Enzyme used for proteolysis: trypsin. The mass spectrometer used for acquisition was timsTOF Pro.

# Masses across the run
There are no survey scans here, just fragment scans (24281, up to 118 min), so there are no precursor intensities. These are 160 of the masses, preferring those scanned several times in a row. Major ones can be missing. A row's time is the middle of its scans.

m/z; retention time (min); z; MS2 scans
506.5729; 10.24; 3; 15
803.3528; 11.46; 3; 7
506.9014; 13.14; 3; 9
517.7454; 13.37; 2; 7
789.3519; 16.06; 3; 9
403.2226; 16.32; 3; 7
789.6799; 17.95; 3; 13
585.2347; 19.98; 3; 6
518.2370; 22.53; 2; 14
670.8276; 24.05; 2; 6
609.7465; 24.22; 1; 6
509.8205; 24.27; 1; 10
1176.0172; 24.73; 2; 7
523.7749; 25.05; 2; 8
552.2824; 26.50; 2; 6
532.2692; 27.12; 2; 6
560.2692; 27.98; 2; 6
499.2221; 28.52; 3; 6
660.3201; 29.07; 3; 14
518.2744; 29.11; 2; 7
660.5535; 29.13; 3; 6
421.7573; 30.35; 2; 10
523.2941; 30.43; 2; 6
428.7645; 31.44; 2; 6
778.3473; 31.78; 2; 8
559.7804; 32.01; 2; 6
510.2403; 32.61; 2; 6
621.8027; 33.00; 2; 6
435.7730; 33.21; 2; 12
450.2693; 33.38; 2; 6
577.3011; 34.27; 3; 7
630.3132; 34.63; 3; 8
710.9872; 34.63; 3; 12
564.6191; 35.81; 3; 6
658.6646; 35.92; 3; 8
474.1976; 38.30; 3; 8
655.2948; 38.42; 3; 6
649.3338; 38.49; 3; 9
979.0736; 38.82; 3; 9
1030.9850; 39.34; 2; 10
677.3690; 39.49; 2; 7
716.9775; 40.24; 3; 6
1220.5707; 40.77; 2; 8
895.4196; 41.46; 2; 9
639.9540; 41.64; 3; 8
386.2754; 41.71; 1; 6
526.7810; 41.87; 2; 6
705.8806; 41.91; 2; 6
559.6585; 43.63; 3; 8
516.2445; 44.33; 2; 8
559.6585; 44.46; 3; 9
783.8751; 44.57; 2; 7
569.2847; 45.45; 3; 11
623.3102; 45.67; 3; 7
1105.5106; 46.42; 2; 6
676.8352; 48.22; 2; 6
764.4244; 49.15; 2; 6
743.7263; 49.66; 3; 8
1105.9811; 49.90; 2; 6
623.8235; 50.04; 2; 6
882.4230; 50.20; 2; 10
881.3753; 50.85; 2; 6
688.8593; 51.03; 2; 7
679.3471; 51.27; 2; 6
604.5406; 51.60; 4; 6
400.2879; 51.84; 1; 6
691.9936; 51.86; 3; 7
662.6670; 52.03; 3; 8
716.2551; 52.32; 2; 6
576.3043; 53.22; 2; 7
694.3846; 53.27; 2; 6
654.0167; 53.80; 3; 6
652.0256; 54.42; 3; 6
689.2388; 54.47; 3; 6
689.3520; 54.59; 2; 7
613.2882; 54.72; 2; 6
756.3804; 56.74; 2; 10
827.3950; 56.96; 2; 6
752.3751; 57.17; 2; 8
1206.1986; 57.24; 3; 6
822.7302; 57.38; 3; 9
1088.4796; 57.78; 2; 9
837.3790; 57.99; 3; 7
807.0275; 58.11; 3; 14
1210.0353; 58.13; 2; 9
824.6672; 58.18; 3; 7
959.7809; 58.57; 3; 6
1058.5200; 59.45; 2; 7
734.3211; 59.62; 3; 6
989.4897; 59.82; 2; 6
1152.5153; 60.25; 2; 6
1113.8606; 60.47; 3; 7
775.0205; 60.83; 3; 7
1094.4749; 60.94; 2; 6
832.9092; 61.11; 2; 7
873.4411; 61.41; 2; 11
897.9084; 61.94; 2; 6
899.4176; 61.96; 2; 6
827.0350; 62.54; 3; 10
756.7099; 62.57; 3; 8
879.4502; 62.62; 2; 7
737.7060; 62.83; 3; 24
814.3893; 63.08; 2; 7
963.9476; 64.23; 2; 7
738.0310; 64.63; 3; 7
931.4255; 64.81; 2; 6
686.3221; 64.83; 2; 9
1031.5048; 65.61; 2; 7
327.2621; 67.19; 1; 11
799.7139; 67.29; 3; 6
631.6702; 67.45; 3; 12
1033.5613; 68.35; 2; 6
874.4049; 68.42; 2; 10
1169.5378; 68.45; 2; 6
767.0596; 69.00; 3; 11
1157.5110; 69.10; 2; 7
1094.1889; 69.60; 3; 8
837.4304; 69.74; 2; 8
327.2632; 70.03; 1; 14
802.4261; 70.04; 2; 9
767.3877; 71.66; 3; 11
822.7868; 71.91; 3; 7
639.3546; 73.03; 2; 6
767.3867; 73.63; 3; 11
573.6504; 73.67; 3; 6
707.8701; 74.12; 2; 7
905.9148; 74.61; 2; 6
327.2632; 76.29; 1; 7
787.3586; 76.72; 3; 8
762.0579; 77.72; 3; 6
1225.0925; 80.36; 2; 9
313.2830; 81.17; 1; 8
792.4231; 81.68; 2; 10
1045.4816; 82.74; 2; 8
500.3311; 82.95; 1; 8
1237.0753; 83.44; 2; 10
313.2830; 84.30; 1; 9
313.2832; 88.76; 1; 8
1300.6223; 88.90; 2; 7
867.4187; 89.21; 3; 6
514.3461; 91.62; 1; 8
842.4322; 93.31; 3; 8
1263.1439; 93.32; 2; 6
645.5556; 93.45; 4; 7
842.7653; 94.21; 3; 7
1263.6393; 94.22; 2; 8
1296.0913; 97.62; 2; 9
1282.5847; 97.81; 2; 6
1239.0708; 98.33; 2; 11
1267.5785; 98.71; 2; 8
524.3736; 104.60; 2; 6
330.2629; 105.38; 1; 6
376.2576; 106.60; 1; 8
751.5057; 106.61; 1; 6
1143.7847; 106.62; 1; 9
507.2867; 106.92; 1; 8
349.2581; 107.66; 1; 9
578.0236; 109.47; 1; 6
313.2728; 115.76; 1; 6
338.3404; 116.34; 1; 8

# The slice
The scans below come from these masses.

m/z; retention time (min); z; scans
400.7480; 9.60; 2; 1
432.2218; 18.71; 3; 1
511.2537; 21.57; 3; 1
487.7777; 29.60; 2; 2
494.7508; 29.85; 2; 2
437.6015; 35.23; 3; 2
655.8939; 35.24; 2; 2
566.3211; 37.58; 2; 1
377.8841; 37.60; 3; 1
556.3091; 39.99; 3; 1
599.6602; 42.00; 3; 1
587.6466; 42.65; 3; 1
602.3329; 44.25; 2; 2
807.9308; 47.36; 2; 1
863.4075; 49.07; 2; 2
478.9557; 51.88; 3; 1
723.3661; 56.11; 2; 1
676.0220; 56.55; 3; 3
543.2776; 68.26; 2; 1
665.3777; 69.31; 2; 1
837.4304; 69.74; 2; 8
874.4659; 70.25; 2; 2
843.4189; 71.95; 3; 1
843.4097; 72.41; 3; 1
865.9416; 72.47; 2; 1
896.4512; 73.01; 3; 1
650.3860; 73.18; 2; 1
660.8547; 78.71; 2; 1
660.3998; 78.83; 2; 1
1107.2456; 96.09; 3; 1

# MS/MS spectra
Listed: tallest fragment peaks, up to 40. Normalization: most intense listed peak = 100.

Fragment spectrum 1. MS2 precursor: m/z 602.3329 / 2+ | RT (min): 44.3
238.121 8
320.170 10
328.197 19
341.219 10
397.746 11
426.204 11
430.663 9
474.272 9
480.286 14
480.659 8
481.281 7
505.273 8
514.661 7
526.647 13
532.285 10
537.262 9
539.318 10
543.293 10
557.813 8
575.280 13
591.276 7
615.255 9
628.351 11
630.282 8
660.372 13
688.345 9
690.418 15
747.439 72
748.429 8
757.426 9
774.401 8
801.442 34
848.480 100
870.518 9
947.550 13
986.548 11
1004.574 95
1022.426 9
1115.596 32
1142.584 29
Annotation: [(480.29, "y(4)"), (557.81, "y(11)-H2O++"), (690.42, "y(6)"), (747.44, "y(7)"), (848.48, "y(8)"), (947.55, "y(9)"), (986.55, "y(10)-H2O"), (1004.57, "y(10)"), (1115.60, "y(11)-NH3")]
Hits: {"AQGVTGPLYLGK": "secure"}

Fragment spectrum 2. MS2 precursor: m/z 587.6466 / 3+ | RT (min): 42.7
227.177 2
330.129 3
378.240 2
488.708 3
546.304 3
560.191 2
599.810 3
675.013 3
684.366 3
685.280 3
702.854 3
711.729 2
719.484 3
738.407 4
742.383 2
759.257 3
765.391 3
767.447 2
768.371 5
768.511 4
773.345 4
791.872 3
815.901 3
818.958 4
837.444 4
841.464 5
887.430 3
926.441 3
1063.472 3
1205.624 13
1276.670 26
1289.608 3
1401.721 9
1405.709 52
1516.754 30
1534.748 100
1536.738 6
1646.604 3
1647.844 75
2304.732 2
Annotation: [(227.18, "b(2)"), (330.13, "EEA internal"), (546.30, "y(9)++"), (684.37, "y(6)-NH3"), (815.90, "y(14)-NH3++"), (887.43, "b(8)-NH3"), (1205.62, "y(10)"), (1276.67, "y(11)"), (1405.71, "y(12)"), (1516.75, "y(13)-H2O"), (1534.75, "y(13)"), (1647.84, "y(14)")]
Hits: {"ILEEANAYREQVVAR": "probable"}

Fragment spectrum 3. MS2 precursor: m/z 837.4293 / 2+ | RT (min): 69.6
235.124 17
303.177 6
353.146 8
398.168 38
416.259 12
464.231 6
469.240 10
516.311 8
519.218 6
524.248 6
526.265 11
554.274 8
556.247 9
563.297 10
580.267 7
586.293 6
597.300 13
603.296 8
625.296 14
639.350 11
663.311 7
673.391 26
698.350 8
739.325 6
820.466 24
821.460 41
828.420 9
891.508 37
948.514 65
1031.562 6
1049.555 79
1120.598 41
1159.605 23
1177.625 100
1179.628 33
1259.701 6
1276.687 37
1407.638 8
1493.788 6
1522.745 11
Annotation: [(303.18, "y(3)"), (398.17, "b(3)"), (416.26, "y(4)"), (597.30, "a(6)"), (625.30, "b(6)"), (673.39, "y(7)"), (820.47, "y(8)"), (828.42, "p-H2O++"), (891.51, "y(9)"), (948.51, "y(10)"), (1031.56, "y(11)-H2O"), (1049.56, "y(11)"), (1120.60, "y(12)"), (1159.61, "y(13)-H2O"), (1177.63, "y(13)"), (1276.69, "y(14)"), (1493.79, "y(16)-NH3")]
Hits: {"YAYVGATGAFGTVLAGR": "secure"}

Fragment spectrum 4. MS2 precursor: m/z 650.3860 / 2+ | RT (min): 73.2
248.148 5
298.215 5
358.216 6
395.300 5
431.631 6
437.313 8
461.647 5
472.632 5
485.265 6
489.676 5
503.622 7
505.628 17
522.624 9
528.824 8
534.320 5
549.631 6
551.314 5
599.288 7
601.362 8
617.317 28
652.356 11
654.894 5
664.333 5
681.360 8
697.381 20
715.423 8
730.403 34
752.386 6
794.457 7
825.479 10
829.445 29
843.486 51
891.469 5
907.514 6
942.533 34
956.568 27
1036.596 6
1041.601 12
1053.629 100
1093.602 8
Annotation: [(485.27, "y(4)-H2O"), (617.32, "y(5)"), (730.40, "y(6)"), (825.48, "y(7)-H2O"), (843.49, "y(7)"), (956.57, "y(8)"), (1036.60, "y(9)-NH3"), (1053.63, "y(9)")]
Hits: {"VFPILINENLK": "secure"}

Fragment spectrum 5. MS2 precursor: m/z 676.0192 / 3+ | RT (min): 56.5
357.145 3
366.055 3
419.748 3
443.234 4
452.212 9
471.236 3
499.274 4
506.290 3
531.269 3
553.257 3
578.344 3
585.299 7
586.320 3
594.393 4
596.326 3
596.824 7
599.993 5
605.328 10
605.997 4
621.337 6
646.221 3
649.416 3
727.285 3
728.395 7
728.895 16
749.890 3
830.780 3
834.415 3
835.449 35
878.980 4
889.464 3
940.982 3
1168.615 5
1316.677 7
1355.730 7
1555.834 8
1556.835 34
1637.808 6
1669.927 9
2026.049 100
Annotation: [(357.15, "b(4)"), (452.21, "b(5)-H2O"), (531.27, "b(10)-NH3++"), (553.26, "b(6)-H2O"), (586.32, "y(15)+++"), (596.33, "b(11)++"), (605.33, "y(16)+++"), (621.34, "y(10)++"), (728.40, "y(12)++"), (878.98, "y(15)++"), (1556.84, "y(13)"), (1637.81, "b(15)"), (1669.93, "y(14)"), (2026.05, "p")]
Hits: {"(-17.03)-QTGSITTLHRLPGYELEK": "probable"}

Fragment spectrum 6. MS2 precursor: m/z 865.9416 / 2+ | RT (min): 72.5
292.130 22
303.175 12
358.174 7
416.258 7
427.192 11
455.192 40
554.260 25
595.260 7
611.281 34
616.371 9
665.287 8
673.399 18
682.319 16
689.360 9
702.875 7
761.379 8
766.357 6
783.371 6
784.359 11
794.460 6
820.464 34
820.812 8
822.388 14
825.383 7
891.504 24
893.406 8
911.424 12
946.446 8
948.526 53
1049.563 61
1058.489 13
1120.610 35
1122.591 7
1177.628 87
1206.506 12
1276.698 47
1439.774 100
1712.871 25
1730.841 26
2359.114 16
Compared with scan 3, this peptide measures about 57.02 Da heavier. The peaks in common include that scan's y(7), y(8), y(9), y(10), y(11), y(12), y(13) and y(14). Shifted by that mass: that scan's b(3) to 455.19, b(6) to 682.32.
Annotation: [(292.13, "b(2)"), (303.18, "y(3)"), (416.26, "y(4)"), (427.19, "a(3)"), (455.19, "b(3)"), (554.26, "b(4)"), (611.28, "b(5)"), (616.37, "y(6)"), (673.40, "y(7)"), (682.32, "b(6)"), (783.37, "b(7)"), (820.46, "y(8)"), (891.50, "y(9)"), (893.41, "b(9)-H2O"), (911.42, "b(9)"), (948.53, "y(10)"), (1049.56, "y(11)"), (1058.49, "b(10)"), (1120.61, "y(12)"), (1177.63, "y(13)"), (1276.70, "y(14)"), (1439.77, "y(15)")]
Hits: {"(+57.02)-YAYVGATGAFGTVLAGR": "favoured"}

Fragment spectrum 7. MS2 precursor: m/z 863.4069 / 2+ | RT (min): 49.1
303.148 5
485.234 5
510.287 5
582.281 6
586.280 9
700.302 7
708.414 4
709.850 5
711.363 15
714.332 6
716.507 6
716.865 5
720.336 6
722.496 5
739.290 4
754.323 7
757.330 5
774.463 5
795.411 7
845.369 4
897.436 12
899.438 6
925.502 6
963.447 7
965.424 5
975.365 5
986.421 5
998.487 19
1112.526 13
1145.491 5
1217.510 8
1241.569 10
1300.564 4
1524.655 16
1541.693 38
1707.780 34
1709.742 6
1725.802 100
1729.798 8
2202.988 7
Annotation: [(485.23, "b(5)"), (510.29, "y(4)"), (711.36, "y(6)"), (897.44, "y(7)"), (998.49, "y(8)"), (1112.53, "y(9)"), (1241.57, "y(10)"), (1524.66, "y(13)-NH3"), (1541.69, "y(13)"), (1725.80, "p")]
Hits: {"AIDGQENTWSNIYSK": "secure"}

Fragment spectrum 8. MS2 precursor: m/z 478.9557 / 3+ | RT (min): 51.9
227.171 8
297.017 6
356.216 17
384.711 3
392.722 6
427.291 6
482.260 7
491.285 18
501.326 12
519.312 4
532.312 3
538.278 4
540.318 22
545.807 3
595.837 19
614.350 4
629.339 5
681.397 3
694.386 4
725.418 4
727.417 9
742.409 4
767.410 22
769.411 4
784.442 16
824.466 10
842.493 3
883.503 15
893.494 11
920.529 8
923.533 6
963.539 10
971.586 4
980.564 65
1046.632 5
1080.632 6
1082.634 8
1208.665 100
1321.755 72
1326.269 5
Annotation: [(227.17, "b(2)"), (356.22, "b(3)"), (392.72, "y(7)++"), (501.33, "y(4)"), (540.32, "y(10)++"), (595.84, "y(11)-H2O++"), (727.42, "y(6)"), (767.41, "y(7)-NH3"), (784.44, "y(7)"), (883.50, "y(8)"), (963.54, "y(9)-NH3"), (980.56, "y(9)"), (1208.67, "y(11)"), (1321.76, "y(12)")]
Hits: {"ILEVPVGPELRGR": "secure"}

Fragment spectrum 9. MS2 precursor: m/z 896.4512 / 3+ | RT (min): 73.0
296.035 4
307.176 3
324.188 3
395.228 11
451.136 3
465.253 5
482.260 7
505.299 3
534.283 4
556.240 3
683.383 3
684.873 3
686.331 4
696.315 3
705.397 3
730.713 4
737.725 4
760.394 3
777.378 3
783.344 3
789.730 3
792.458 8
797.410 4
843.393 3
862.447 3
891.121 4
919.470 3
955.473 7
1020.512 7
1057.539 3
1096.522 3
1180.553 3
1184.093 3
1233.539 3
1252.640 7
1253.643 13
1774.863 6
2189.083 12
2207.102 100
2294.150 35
Annotation: none made
Hits: unidentified

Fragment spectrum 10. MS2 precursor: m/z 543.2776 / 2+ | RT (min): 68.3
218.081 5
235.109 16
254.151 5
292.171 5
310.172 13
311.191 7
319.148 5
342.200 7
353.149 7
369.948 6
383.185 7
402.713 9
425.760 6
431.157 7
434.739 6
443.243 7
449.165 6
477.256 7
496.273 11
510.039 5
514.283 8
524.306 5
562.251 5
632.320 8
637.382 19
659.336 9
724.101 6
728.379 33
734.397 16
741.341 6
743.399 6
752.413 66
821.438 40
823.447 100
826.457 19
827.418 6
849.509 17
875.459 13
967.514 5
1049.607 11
Annotation: [(235.11, "a(2)"), (310.17, "y(2)"), (342.20, "DLI internal"), (431.16, "b(4)-H2O"), (443.24, "DLIT internal"), (449.17, "b(4)"), (477.26, "y(8)-NH3++"), (524.31, "y(4)"), (562.25, "b(5)"), (637.38, "y(5)"), (734.40, "y(6)-H2O"), (752.41, "y(6)"), (823.45, "y(7)")]
Hits: {"DFADLITYK": "secure"}

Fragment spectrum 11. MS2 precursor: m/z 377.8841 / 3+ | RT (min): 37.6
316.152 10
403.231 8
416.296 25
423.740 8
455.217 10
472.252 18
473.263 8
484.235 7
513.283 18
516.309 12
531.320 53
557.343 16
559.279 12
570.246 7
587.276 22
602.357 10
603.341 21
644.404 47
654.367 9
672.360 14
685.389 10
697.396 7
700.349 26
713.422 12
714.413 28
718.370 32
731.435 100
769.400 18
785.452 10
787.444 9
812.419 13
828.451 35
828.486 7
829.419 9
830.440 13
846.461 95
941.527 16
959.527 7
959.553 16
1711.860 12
Annotation: [(416.30, "y(3)"), (531.32, "y(4)"), (644.40, "y(5)"), (713.42, "y(6)-H2O"), (714.41, "y(6)-NH3"), (731.44, "y(6)"), (828.45, "y(7)-H2O"), (846.46, "y(7)"), (941.53, "y(8)-H2O"), (959.55, "y(8)")]
Hits: {"TALDSLDRIK": "secure"}

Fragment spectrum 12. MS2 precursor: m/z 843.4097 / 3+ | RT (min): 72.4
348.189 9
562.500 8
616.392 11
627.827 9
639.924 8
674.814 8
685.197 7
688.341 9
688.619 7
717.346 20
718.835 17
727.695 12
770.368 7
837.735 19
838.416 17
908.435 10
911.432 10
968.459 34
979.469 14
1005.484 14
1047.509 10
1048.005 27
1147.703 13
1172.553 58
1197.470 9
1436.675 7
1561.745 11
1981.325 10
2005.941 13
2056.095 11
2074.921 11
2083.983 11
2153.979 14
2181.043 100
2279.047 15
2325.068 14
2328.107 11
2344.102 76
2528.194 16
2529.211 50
Annotation: [(348.19, "b(3)"), (717.35, "y(13)++"), (718.84, "b(13)++"), (837.74, "p-NH3+++"), (908.44, "y(8)"), (968.46, "y(17)++"), (979.47, "y(9)"), (1005.48, "b(18)++"), (1047.51, "y(19)++"), (1172.55, "y(21)++"), (1436.68, "b(13)"), (2181.04, "y(20)"), (2344.10, "y(21)")]
Hits: {"ALYSSANM(+15.99)LKPDEIAEM(+15.99)IATAEK": "probable"}

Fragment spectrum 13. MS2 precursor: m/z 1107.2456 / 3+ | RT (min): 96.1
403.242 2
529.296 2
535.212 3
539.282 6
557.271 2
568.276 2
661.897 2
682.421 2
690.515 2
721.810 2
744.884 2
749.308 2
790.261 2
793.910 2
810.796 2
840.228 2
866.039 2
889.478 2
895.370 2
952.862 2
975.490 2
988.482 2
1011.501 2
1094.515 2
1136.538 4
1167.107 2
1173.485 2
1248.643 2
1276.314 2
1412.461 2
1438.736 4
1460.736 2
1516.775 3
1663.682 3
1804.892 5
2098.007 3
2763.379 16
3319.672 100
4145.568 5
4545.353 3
Annotation: none made
Hits: unassigned

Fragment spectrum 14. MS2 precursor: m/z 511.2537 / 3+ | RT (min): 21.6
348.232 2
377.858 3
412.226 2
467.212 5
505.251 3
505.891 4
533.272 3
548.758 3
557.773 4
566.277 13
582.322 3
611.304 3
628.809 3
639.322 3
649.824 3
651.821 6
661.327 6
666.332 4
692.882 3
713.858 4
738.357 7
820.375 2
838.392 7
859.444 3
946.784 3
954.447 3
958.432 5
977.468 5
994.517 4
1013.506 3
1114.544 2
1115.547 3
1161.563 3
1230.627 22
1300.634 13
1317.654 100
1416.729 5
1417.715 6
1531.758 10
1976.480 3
Annotation: [(505.25, "p-H2O+++"), (533.27, "b(9)++"), (557.77, "y(8)-NH3++"), (566.28, "y(8)++"), (820.38, "y(6)-H2O"), (838.39, "y(6)"), (977.47, "y(7)-NH3"), (1114.54, "y(8)-NH3"), (1115.55, "y(8)-NH3 isotope"), (1230.63, "y(9)"), (1300.63, "y(10)-NH3"), (1317.65, "y(10)"), (1416.73, "y(11)"), (1531.76, "p")]
Hits: {"DVSVHREEIYER": "secure"}

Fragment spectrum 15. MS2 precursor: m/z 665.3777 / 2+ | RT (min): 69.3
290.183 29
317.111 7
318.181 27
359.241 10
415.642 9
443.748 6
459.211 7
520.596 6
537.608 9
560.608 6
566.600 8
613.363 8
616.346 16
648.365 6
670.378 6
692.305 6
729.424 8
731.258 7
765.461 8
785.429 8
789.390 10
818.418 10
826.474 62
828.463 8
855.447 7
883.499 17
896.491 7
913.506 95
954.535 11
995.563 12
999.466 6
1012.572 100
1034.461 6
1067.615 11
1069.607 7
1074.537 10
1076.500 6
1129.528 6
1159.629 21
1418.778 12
Annotation: [(359.24, "y(3)"), (670.38, "y(6)"), (883.50, "y(8)"), (954.54, "y(9)"), (1067.62, "y(10)")]
Hits: {"YVLAVNPVDLAR": "probable"}

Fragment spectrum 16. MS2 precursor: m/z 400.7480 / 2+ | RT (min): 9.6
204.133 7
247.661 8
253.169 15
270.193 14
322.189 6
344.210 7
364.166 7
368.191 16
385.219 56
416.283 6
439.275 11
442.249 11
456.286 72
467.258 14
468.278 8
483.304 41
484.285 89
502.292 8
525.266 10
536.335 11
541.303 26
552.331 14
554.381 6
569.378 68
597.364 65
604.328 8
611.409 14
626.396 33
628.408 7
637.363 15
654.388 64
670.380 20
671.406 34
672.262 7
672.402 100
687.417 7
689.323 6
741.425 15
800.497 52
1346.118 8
Annotation: [(204.13, "y(2)"), (253.17, "b(2)-NH3"), (270.19, "b(2)"), (344.21, "y(6)++"), (368.19, "b(3)-NH3"), (385.22, "b(3)"), (416.28, "y(4)"), (467.26, "b(4)-NH3"), (484.29, "b(4)"), (569.38, "a(5)"), (597.36, "b(5)"), (626.40, "a(6)"), (637.36, "b(6)-NH3"), (654.39, "b(6)"), (670.38, "y(6)-NH3"), (687.42, "y(6)"), (800.50, "p")]
Hits: {"IRDVIGK": "secure"}

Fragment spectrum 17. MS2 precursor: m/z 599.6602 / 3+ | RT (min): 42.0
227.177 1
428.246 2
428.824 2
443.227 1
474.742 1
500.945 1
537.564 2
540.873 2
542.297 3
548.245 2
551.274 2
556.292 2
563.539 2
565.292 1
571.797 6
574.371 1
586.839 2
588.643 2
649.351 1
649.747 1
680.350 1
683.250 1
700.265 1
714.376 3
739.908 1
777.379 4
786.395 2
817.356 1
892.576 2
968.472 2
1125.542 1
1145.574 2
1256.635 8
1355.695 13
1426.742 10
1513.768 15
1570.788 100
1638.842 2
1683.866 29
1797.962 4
Annotation: [(227.18, "b(2)"), (548.25, "y(5)"), (571.80, "y(10)++"), (777.38, "y(15)-NH3++"), (1256.64, "y(11)"), (1355.70, "y(12)"), (1426.74, "y(13)"), (1513.77, "y(14)"), (1570.79, "y(15)"), (1683.87, "y(16)")]
Hits: {"ILGSAVNPVLREGNSDR": "secure"}

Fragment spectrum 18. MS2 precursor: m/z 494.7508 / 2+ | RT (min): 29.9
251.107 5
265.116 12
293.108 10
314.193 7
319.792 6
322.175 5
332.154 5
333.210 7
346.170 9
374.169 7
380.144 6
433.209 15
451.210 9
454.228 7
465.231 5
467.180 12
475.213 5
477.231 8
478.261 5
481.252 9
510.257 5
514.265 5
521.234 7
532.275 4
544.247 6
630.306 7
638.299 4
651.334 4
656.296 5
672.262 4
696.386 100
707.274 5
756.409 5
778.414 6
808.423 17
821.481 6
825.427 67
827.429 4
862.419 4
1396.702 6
Annotation: [(265.12, "a(2)"), (293.11, "b(2)"), (333.21, "y(3)"), (380.14, "b(3)"), (475.21, "b(4)-H2O"), (478.26, "y(4)-H2O"), (656.30, "b(5)"), (696.39, "y(6)"), (825.43, "y(7)")]
Hits: {"YESIYSVK": "probable"}

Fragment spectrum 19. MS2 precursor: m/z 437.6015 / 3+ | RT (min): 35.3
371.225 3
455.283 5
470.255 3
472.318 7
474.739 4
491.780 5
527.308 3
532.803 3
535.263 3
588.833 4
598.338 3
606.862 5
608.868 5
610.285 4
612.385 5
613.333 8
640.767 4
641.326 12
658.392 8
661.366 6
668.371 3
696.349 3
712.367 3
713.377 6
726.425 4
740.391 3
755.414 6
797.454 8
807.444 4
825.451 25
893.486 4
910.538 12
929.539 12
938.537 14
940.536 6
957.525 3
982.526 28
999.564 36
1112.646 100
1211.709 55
Annotation: [(472.32, "y(4)"), (491.78, "y(9)-NH3++"), (658.39, "y(6)"), (797.45, "y(7)-NH3"), (910.54, "y(8)-H2O"), (982.53, "y(9)-NH3"), (999.56, "y(9)"), (1112.65, "y(10)"), (1211.71, "y(11)")]
Hits: {"VVIANRGEIALR": "probable"}

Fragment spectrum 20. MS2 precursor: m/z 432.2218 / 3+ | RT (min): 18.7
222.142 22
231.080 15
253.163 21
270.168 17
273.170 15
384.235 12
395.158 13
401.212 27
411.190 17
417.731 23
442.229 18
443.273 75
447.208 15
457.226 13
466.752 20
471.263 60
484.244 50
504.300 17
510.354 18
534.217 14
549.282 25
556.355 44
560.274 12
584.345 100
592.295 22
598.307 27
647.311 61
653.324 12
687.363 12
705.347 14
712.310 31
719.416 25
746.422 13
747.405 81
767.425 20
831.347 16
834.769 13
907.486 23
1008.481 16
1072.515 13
Annotation: [(253.16, "b(2)-NH3"), (384.24, "b(3)"), (401.21, "y(3)"), (447.21, "y(7)-H2O++"), (471.26, "b(4)"), (484.24, "y(4)-CH4SO"), (556.36, "a(5)"), (584.35, "b(5)"), (647.31, "y(5)-CH4SO"), (719.42, "a(6)"), (747.41, "b(6)")]
Hits: {"LRNSLYM(+15.99)EPR": "secure"}

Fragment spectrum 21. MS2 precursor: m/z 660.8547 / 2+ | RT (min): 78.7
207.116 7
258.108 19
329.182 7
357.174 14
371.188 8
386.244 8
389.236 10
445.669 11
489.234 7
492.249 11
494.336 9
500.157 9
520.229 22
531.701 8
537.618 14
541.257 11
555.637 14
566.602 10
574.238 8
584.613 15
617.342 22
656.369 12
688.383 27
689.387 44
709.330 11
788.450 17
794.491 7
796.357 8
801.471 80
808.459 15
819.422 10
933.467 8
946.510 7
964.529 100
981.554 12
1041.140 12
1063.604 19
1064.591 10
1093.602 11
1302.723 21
Annotation: [(258.11, "b(3)"), (329.18, "a(4)"), (357.17, "b(4)"), (389.24, "y(3)"), (520.23, "b(5)"), (617.34, "y(5)"), (688.38, "y(6)"), (801.47, "y(7)"), (946.51, "y(8)-H2O"), (964.53, "y(8)"), (1063.60, "y(9)")]
Hits: {"GAEVYLADLLEK": "secure"}

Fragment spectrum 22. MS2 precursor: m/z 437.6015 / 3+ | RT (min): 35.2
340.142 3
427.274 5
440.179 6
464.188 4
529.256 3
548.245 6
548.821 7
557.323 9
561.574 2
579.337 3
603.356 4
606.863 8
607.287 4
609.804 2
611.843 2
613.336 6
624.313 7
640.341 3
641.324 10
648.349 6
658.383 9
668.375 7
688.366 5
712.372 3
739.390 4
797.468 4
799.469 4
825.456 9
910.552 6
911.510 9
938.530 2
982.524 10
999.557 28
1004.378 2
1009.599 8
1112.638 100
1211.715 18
Same precursor as scan 19 and at about the same time. Recurring here: that scan's y(6), y(9), y(10) and y(11).
Annotation: [(658.38, "y(6)"), (797.47, "y(7)-NH3"), (911.51, "y(8)-NH3"), (982.52, "y(9)-NH3"), (999.56, "y(9)"), (1112.64, "y(10)"), (1211.72, "y(11)")]
Hits: {"VVIANRGEIALR": "probable"}

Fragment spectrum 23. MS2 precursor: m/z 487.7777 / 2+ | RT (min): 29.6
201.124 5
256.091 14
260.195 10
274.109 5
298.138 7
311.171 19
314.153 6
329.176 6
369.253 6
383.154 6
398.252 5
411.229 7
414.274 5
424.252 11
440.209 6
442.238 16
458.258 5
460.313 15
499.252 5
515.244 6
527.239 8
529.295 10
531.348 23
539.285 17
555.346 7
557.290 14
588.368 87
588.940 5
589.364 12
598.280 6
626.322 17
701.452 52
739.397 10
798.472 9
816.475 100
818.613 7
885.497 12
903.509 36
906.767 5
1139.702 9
Annotation: [(201.12, "TV internal"), (256.09, "b(3)-H2O"), (260.20, "y(2)"), (460.31, "y(4)"), (515.24, "b(6)"), (531.35, "y(5)"), (588.37, "y(6)"), (598.28, "b(7)-H2O"), (701.45, "y(7)"), (798.47, "y(8)-H2O"), (816.48, "y(8)"), (885.50, "y(9)-H2O"), (903.51, "y(9)")]
Hits: {"ASDLGATVIK": "secure"}

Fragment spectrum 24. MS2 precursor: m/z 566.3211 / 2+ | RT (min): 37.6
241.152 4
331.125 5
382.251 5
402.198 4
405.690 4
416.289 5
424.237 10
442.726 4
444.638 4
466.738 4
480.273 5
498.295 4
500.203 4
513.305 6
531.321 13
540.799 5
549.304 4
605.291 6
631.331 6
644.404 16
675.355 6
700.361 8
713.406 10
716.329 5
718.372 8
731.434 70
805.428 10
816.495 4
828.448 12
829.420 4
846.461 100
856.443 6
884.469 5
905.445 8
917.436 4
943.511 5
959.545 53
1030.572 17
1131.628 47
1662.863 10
Same neutral mass as scan 11, at another charge and at about the same time. The peaks in common include that scan's y(4), y(5), y(6), y(7) and y(8).
Annotation: [(480.27, "y(8)++"), (513.31, "y(4)-H2O"), (531.32, "y(4)"), (644.40, "y(5)"), (731.43, "y(6)"), (828.45, "y(7)-H2O"), (846.46, "y(7)"), (959.55, "y(8)"), (1030.57, "y(9)"), (1131.63, "p")]
Hits: {"TALDSLDRIK": "secure"}

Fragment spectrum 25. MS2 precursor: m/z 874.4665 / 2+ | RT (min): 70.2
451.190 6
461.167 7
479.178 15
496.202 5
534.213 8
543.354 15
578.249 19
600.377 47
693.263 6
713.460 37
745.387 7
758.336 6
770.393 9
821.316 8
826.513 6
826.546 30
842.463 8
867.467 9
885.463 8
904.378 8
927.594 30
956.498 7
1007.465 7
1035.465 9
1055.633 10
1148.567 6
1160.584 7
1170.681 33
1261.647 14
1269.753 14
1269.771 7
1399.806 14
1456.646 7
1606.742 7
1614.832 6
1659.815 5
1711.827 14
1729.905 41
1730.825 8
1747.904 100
Annotation: [(461.17, "b(4)-H2O"), (479.18, "b(4)"), (543.35, "y(5)"), (578.25, "b(5)"), (600.38, "y(6)"), (693.26, "b(6)"), (713.46, "y(7)"), (821.32, "b(7)"), (826.55, "y(8)"), (842.46, "p-CH4SO++"), (904.38, "b(8)-H2O"), (927.59, "y(9)"), (1007.47, "a(9)"), (1035.47, "b(9)"), (1055.63, "y(10)"), (1148.57, "b(10)"), (1170.68, "y(11)"), (1269.75, "y(12)")]
Hits: {"M(+15.99)TTEVDQTILGGVVIR": "secure"}

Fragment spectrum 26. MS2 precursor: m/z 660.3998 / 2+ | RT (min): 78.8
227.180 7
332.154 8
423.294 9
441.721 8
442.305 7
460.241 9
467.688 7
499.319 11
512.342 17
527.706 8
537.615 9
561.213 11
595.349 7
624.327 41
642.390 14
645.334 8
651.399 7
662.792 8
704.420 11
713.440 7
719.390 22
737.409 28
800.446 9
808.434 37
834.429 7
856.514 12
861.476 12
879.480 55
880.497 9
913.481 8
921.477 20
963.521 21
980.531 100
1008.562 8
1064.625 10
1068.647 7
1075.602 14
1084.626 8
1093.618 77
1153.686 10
Annotation: [(423.29, "b(4)-H2O"), (460.24, "y(4)-NH3"), (512.34, "b(5)"), (595.35, "y(11)-NH3++"), (624.33, "y(5)"), (651.40, "p-H2O++"), (719.39, "y(6)-H2O"), (737.41, "y(6)"), (808.43, "y(7)"), (861.48, "y(8)-H2O"), (879.48, "y(8)"), (963.52, "y(9)-NH3"), (980.53, "y(9)"), (1075.60, "y(10)-H2O"), (1093.62, "y(10)")]
Hits: {"LLLTAALFQTTK": "secure"}

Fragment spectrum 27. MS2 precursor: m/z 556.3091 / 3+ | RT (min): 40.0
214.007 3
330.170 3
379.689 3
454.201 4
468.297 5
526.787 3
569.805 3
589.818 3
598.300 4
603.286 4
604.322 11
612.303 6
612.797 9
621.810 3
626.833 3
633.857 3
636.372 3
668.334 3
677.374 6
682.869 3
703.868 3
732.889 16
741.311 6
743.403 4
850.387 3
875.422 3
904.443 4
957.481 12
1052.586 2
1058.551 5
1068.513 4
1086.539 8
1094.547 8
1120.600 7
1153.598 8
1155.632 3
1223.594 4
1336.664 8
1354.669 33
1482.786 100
Annotation: [(468.30, "y(4)"), (526.79, "y(9)++"), (626.83, "b(12)-H2O++"), (633.86, "y(11)++"), (677.37, "y(12)++"), (732.89, "y(13)-H2O++"), (1052.59, "y(9)"), (1482.79, "y(13)")]
Hits: {"AIESITLDREAAHLK": "probable"}

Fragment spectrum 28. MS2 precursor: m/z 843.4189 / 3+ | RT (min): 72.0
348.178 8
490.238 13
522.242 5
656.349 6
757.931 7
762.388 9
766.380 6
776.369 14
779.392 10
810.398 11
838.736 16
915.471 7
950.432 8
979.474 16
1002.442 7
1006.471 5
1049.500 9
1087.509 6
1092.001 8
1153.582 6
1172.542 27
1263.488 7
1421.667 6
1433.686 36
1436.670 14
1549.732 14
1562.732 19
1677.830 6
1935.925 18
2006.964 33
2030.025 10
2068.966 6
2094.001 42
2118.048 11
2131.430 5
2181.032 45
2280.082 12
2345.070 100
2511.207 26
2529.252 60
Same precursor as scan 12 and at about the same time. Shared peaks include scan 12's b(13), y(9), y(20) and y(21)++.
Annotation: [(490.24, "y(9)++"), (766.38, "b(14)-H2O++"), (779.39, "y(7)"), (915.47, "y(9)-CH4SO"), (950.43, "b(9)-NH3"), (979.47, "y(9)"), (1172.54, "y(21)++"), (1433.69, "y(13)"), (1436.67, "b(13)"), (1549.73, "b(14)"), (1935.93, "y(17)"), (2006.96, "y(18)"), (2094.00, "y(19)"), (2181.03, "y(20)"), (2280.08, "y(21)-CH4SO")]
Hits: {"ALYSSANM(+15.99)LKPDEIAEM(+15.99)IATAEK": "probable"}

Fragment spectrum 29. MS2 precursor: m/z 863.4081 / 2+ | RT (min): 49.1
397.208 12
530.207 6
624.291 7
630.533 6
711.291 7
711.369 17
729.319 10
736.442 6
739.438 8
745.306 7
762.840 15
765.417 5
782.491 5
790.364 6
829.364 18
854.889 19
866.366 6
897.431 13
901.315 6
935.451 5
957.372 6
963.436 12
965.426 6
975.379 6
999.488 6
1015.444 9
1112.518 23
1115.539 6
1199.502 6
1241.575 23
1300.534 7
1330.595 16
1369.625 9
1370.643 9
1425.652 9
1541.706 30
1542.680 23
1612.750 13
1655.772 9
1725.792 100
Same precursor as scan 7 and at about the same time. Recurring here: that scan's y(6), y(7), y(9), y(10) and y(13).
Annotation: [(397.21, "y(3)"), (711.29, "b(7)-NH3"), (711.37, "y(6)"), (762.84, "y(13)-NH3++"), (829.36, "b(8)"), (854.89, "p-NH3++"), (897.43, "y(7)"), (1015.44, "b(9)"), (1112.52, "y(9)"), (1199.50, "b(11)-NH3"), (1241.58, "y(10)"), (1369.63, "y(11)"), (1541.71, "y(13)"), (1725.79, "p")]
Hits: {"AIDGQENTWSNIYSK": "secure"}

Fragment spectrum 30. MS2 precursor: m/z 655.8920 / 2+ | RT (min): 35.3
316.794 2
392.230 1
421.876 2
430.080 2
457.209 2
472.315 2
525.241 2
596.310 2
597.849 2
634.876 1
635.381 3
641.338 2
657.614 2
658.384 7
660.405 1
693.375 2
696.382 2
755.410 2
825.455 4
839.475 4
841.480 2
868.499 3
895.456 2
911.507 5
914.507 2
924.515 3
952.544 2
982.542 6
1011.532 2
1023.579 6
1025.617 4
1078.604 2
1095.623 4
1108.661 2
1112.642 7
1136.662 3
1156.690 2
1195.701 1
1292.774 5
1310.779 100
Same neutral mass as scan 19, at another charge and at about the same time. The peaks in common include that scan's y(4), y(6) and y(10).
Annotation: [(457.21, "NRGE internal"), (472.32, "y(4)"), (597.85, "y(11)-NH3++"), (635.38, "b(6)-H2O"), (658.38, "y(6)"), (839.48, "b(8)"), (911.51, "y(8)-NH3"), (952.54, "b(9)"), (982.54, "y(9)-NH3"), (1023.58, "b(10)"), (1095.62, "y(10)-NH3"), (1108.66, "a(11)"), (1112.64, "y(10)"), (1136.66, "b(11)"), (1310.78, "p")]
Hits: {"VVIANRGEIALR": "secure"}

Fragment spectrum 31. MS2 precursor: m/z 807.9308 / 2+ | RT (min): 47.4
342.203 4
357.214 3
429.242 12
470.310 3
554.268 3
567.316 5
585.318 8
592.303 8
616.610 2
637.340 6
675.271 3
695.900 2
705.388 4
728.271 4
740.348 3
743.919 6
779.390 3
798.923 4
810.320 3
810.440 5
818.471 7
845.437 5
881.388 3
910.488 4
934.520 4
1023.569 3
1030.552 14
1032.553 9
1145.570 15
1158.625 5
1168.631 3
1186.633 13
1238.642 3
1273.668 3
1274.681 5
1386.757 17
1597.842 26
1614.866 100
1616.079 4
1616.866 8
Annotation: [(342.20, "b(3)"), (357.21, "IKD internal"), (429.24, "y(4)"), (567.32, "b(5)-H2O"), (585.32, "b(5)"), (592.30, "y(5)"), (637.34, "y(11)++"), (705.39, "y(6)"), (779.39, "b(7)-H2O"), (798.92, "p-H2O++"), (818.47, "y(7)"), (910.49, "b(8)"), (1023.57, "b(9)"), (1030.55, "y(9)"), (1145.57, "y(10)"), (1168.63, "b(10)-H2O"), (1186.63, "b(10)"), (1273.67, "y(11)"), (1386.76, "y(12)"), (1614.87, "p")]
Hits: {"EVIKDPDLIYPGQK": "secure"}

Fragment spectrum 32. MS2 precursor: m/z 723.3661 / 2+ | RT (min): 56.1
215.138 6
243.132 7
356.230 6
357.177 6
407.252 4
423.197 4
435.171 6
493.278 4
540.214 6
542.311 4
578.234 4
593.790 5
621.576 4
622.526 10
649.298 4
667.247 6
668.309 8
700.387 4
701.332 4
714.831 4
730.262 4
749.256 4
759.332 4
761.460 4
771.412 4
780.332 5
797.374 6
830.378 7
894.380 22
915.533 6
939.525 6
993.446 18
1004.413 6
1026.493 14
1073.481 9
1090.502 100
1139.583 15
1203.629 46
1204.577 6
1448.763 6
Annotation: [(215.14, "a(2)"), (243.13, "b(2)"), (357.18, "NIE internal"), (593.79, "y(10)-NH3++"), (667.25, "y(5)"), (761.46, "b(7)-H2O"), (780.33, "y(6)"), (830.38, "y(7)-CH4SO"), (894.38, "y(7)"), (993.45, "y(8)"), (1073.48, "y(9)-NH3"), (1090.50, "y(9)"), (1139.58, "y(10)-CH4SO")]
Hits: {"EILPVNIEDEM(+15.99)K": "secure"}

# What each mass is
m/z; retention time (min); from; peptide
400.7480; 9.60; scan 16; IRDVIGK
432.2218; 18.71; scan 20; LRNSLYM(+15.99)EPR
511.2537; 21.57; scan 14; DVSVHREEIYER
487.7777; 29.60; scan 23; ASDLGATVIK
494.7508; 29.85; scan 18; YESIYSVK
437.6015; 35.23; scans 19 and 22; VVIANRGEIALR
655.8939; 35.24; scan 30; VVIANRGEIALR
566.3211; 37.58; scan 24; TALDSLDRIK
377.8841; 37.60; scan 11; TALDSLDRIK
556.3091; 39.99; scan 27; AIESITLDREAAHLK
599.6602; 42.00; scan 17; ILGSAVNPVLREGNSDR
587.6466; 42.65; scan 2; ILEEANAYREQVVAR
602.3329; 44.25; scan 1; AQGVTGPLYLGK
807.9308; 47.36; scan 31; EVIKDPDLIYPGQK
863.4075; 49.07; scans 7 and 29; AIDGQENTWSNIYSK
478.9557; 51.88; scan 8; ILEVPVGPELRGR
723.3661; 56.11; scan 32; EILPVNIEDEM(+15.99)K
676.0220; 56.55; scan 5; (-17.03)-QTGSITTLHRLPGYELEK
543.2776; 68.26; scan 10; DFADLITYK
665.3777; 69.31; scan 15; YVLAVNPVDLAR
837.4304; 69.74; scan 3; YAYVGATGAFGTVLAGR
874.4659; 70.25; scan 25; M(+15.99)TTEVDQTILGGVVIR
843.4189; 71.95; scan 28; ALYSSANM(+15.99)LKPDEIAEM(+15.99)IATAEK
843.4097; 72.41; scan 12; ALYSSANM(+15.99)LKPDEIAEM(+15.99)IATAEK
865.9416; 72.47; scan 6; (+57.02)-YAYVGATGAFGTVLAGR (uncertain)
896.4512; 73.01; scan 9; no label
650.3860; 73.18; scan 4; VFPILINENLK
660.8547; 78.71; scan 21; GAEVYLADLLEK
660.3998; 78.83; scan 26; LLLTAALFQTTK
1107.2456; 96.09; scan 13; no label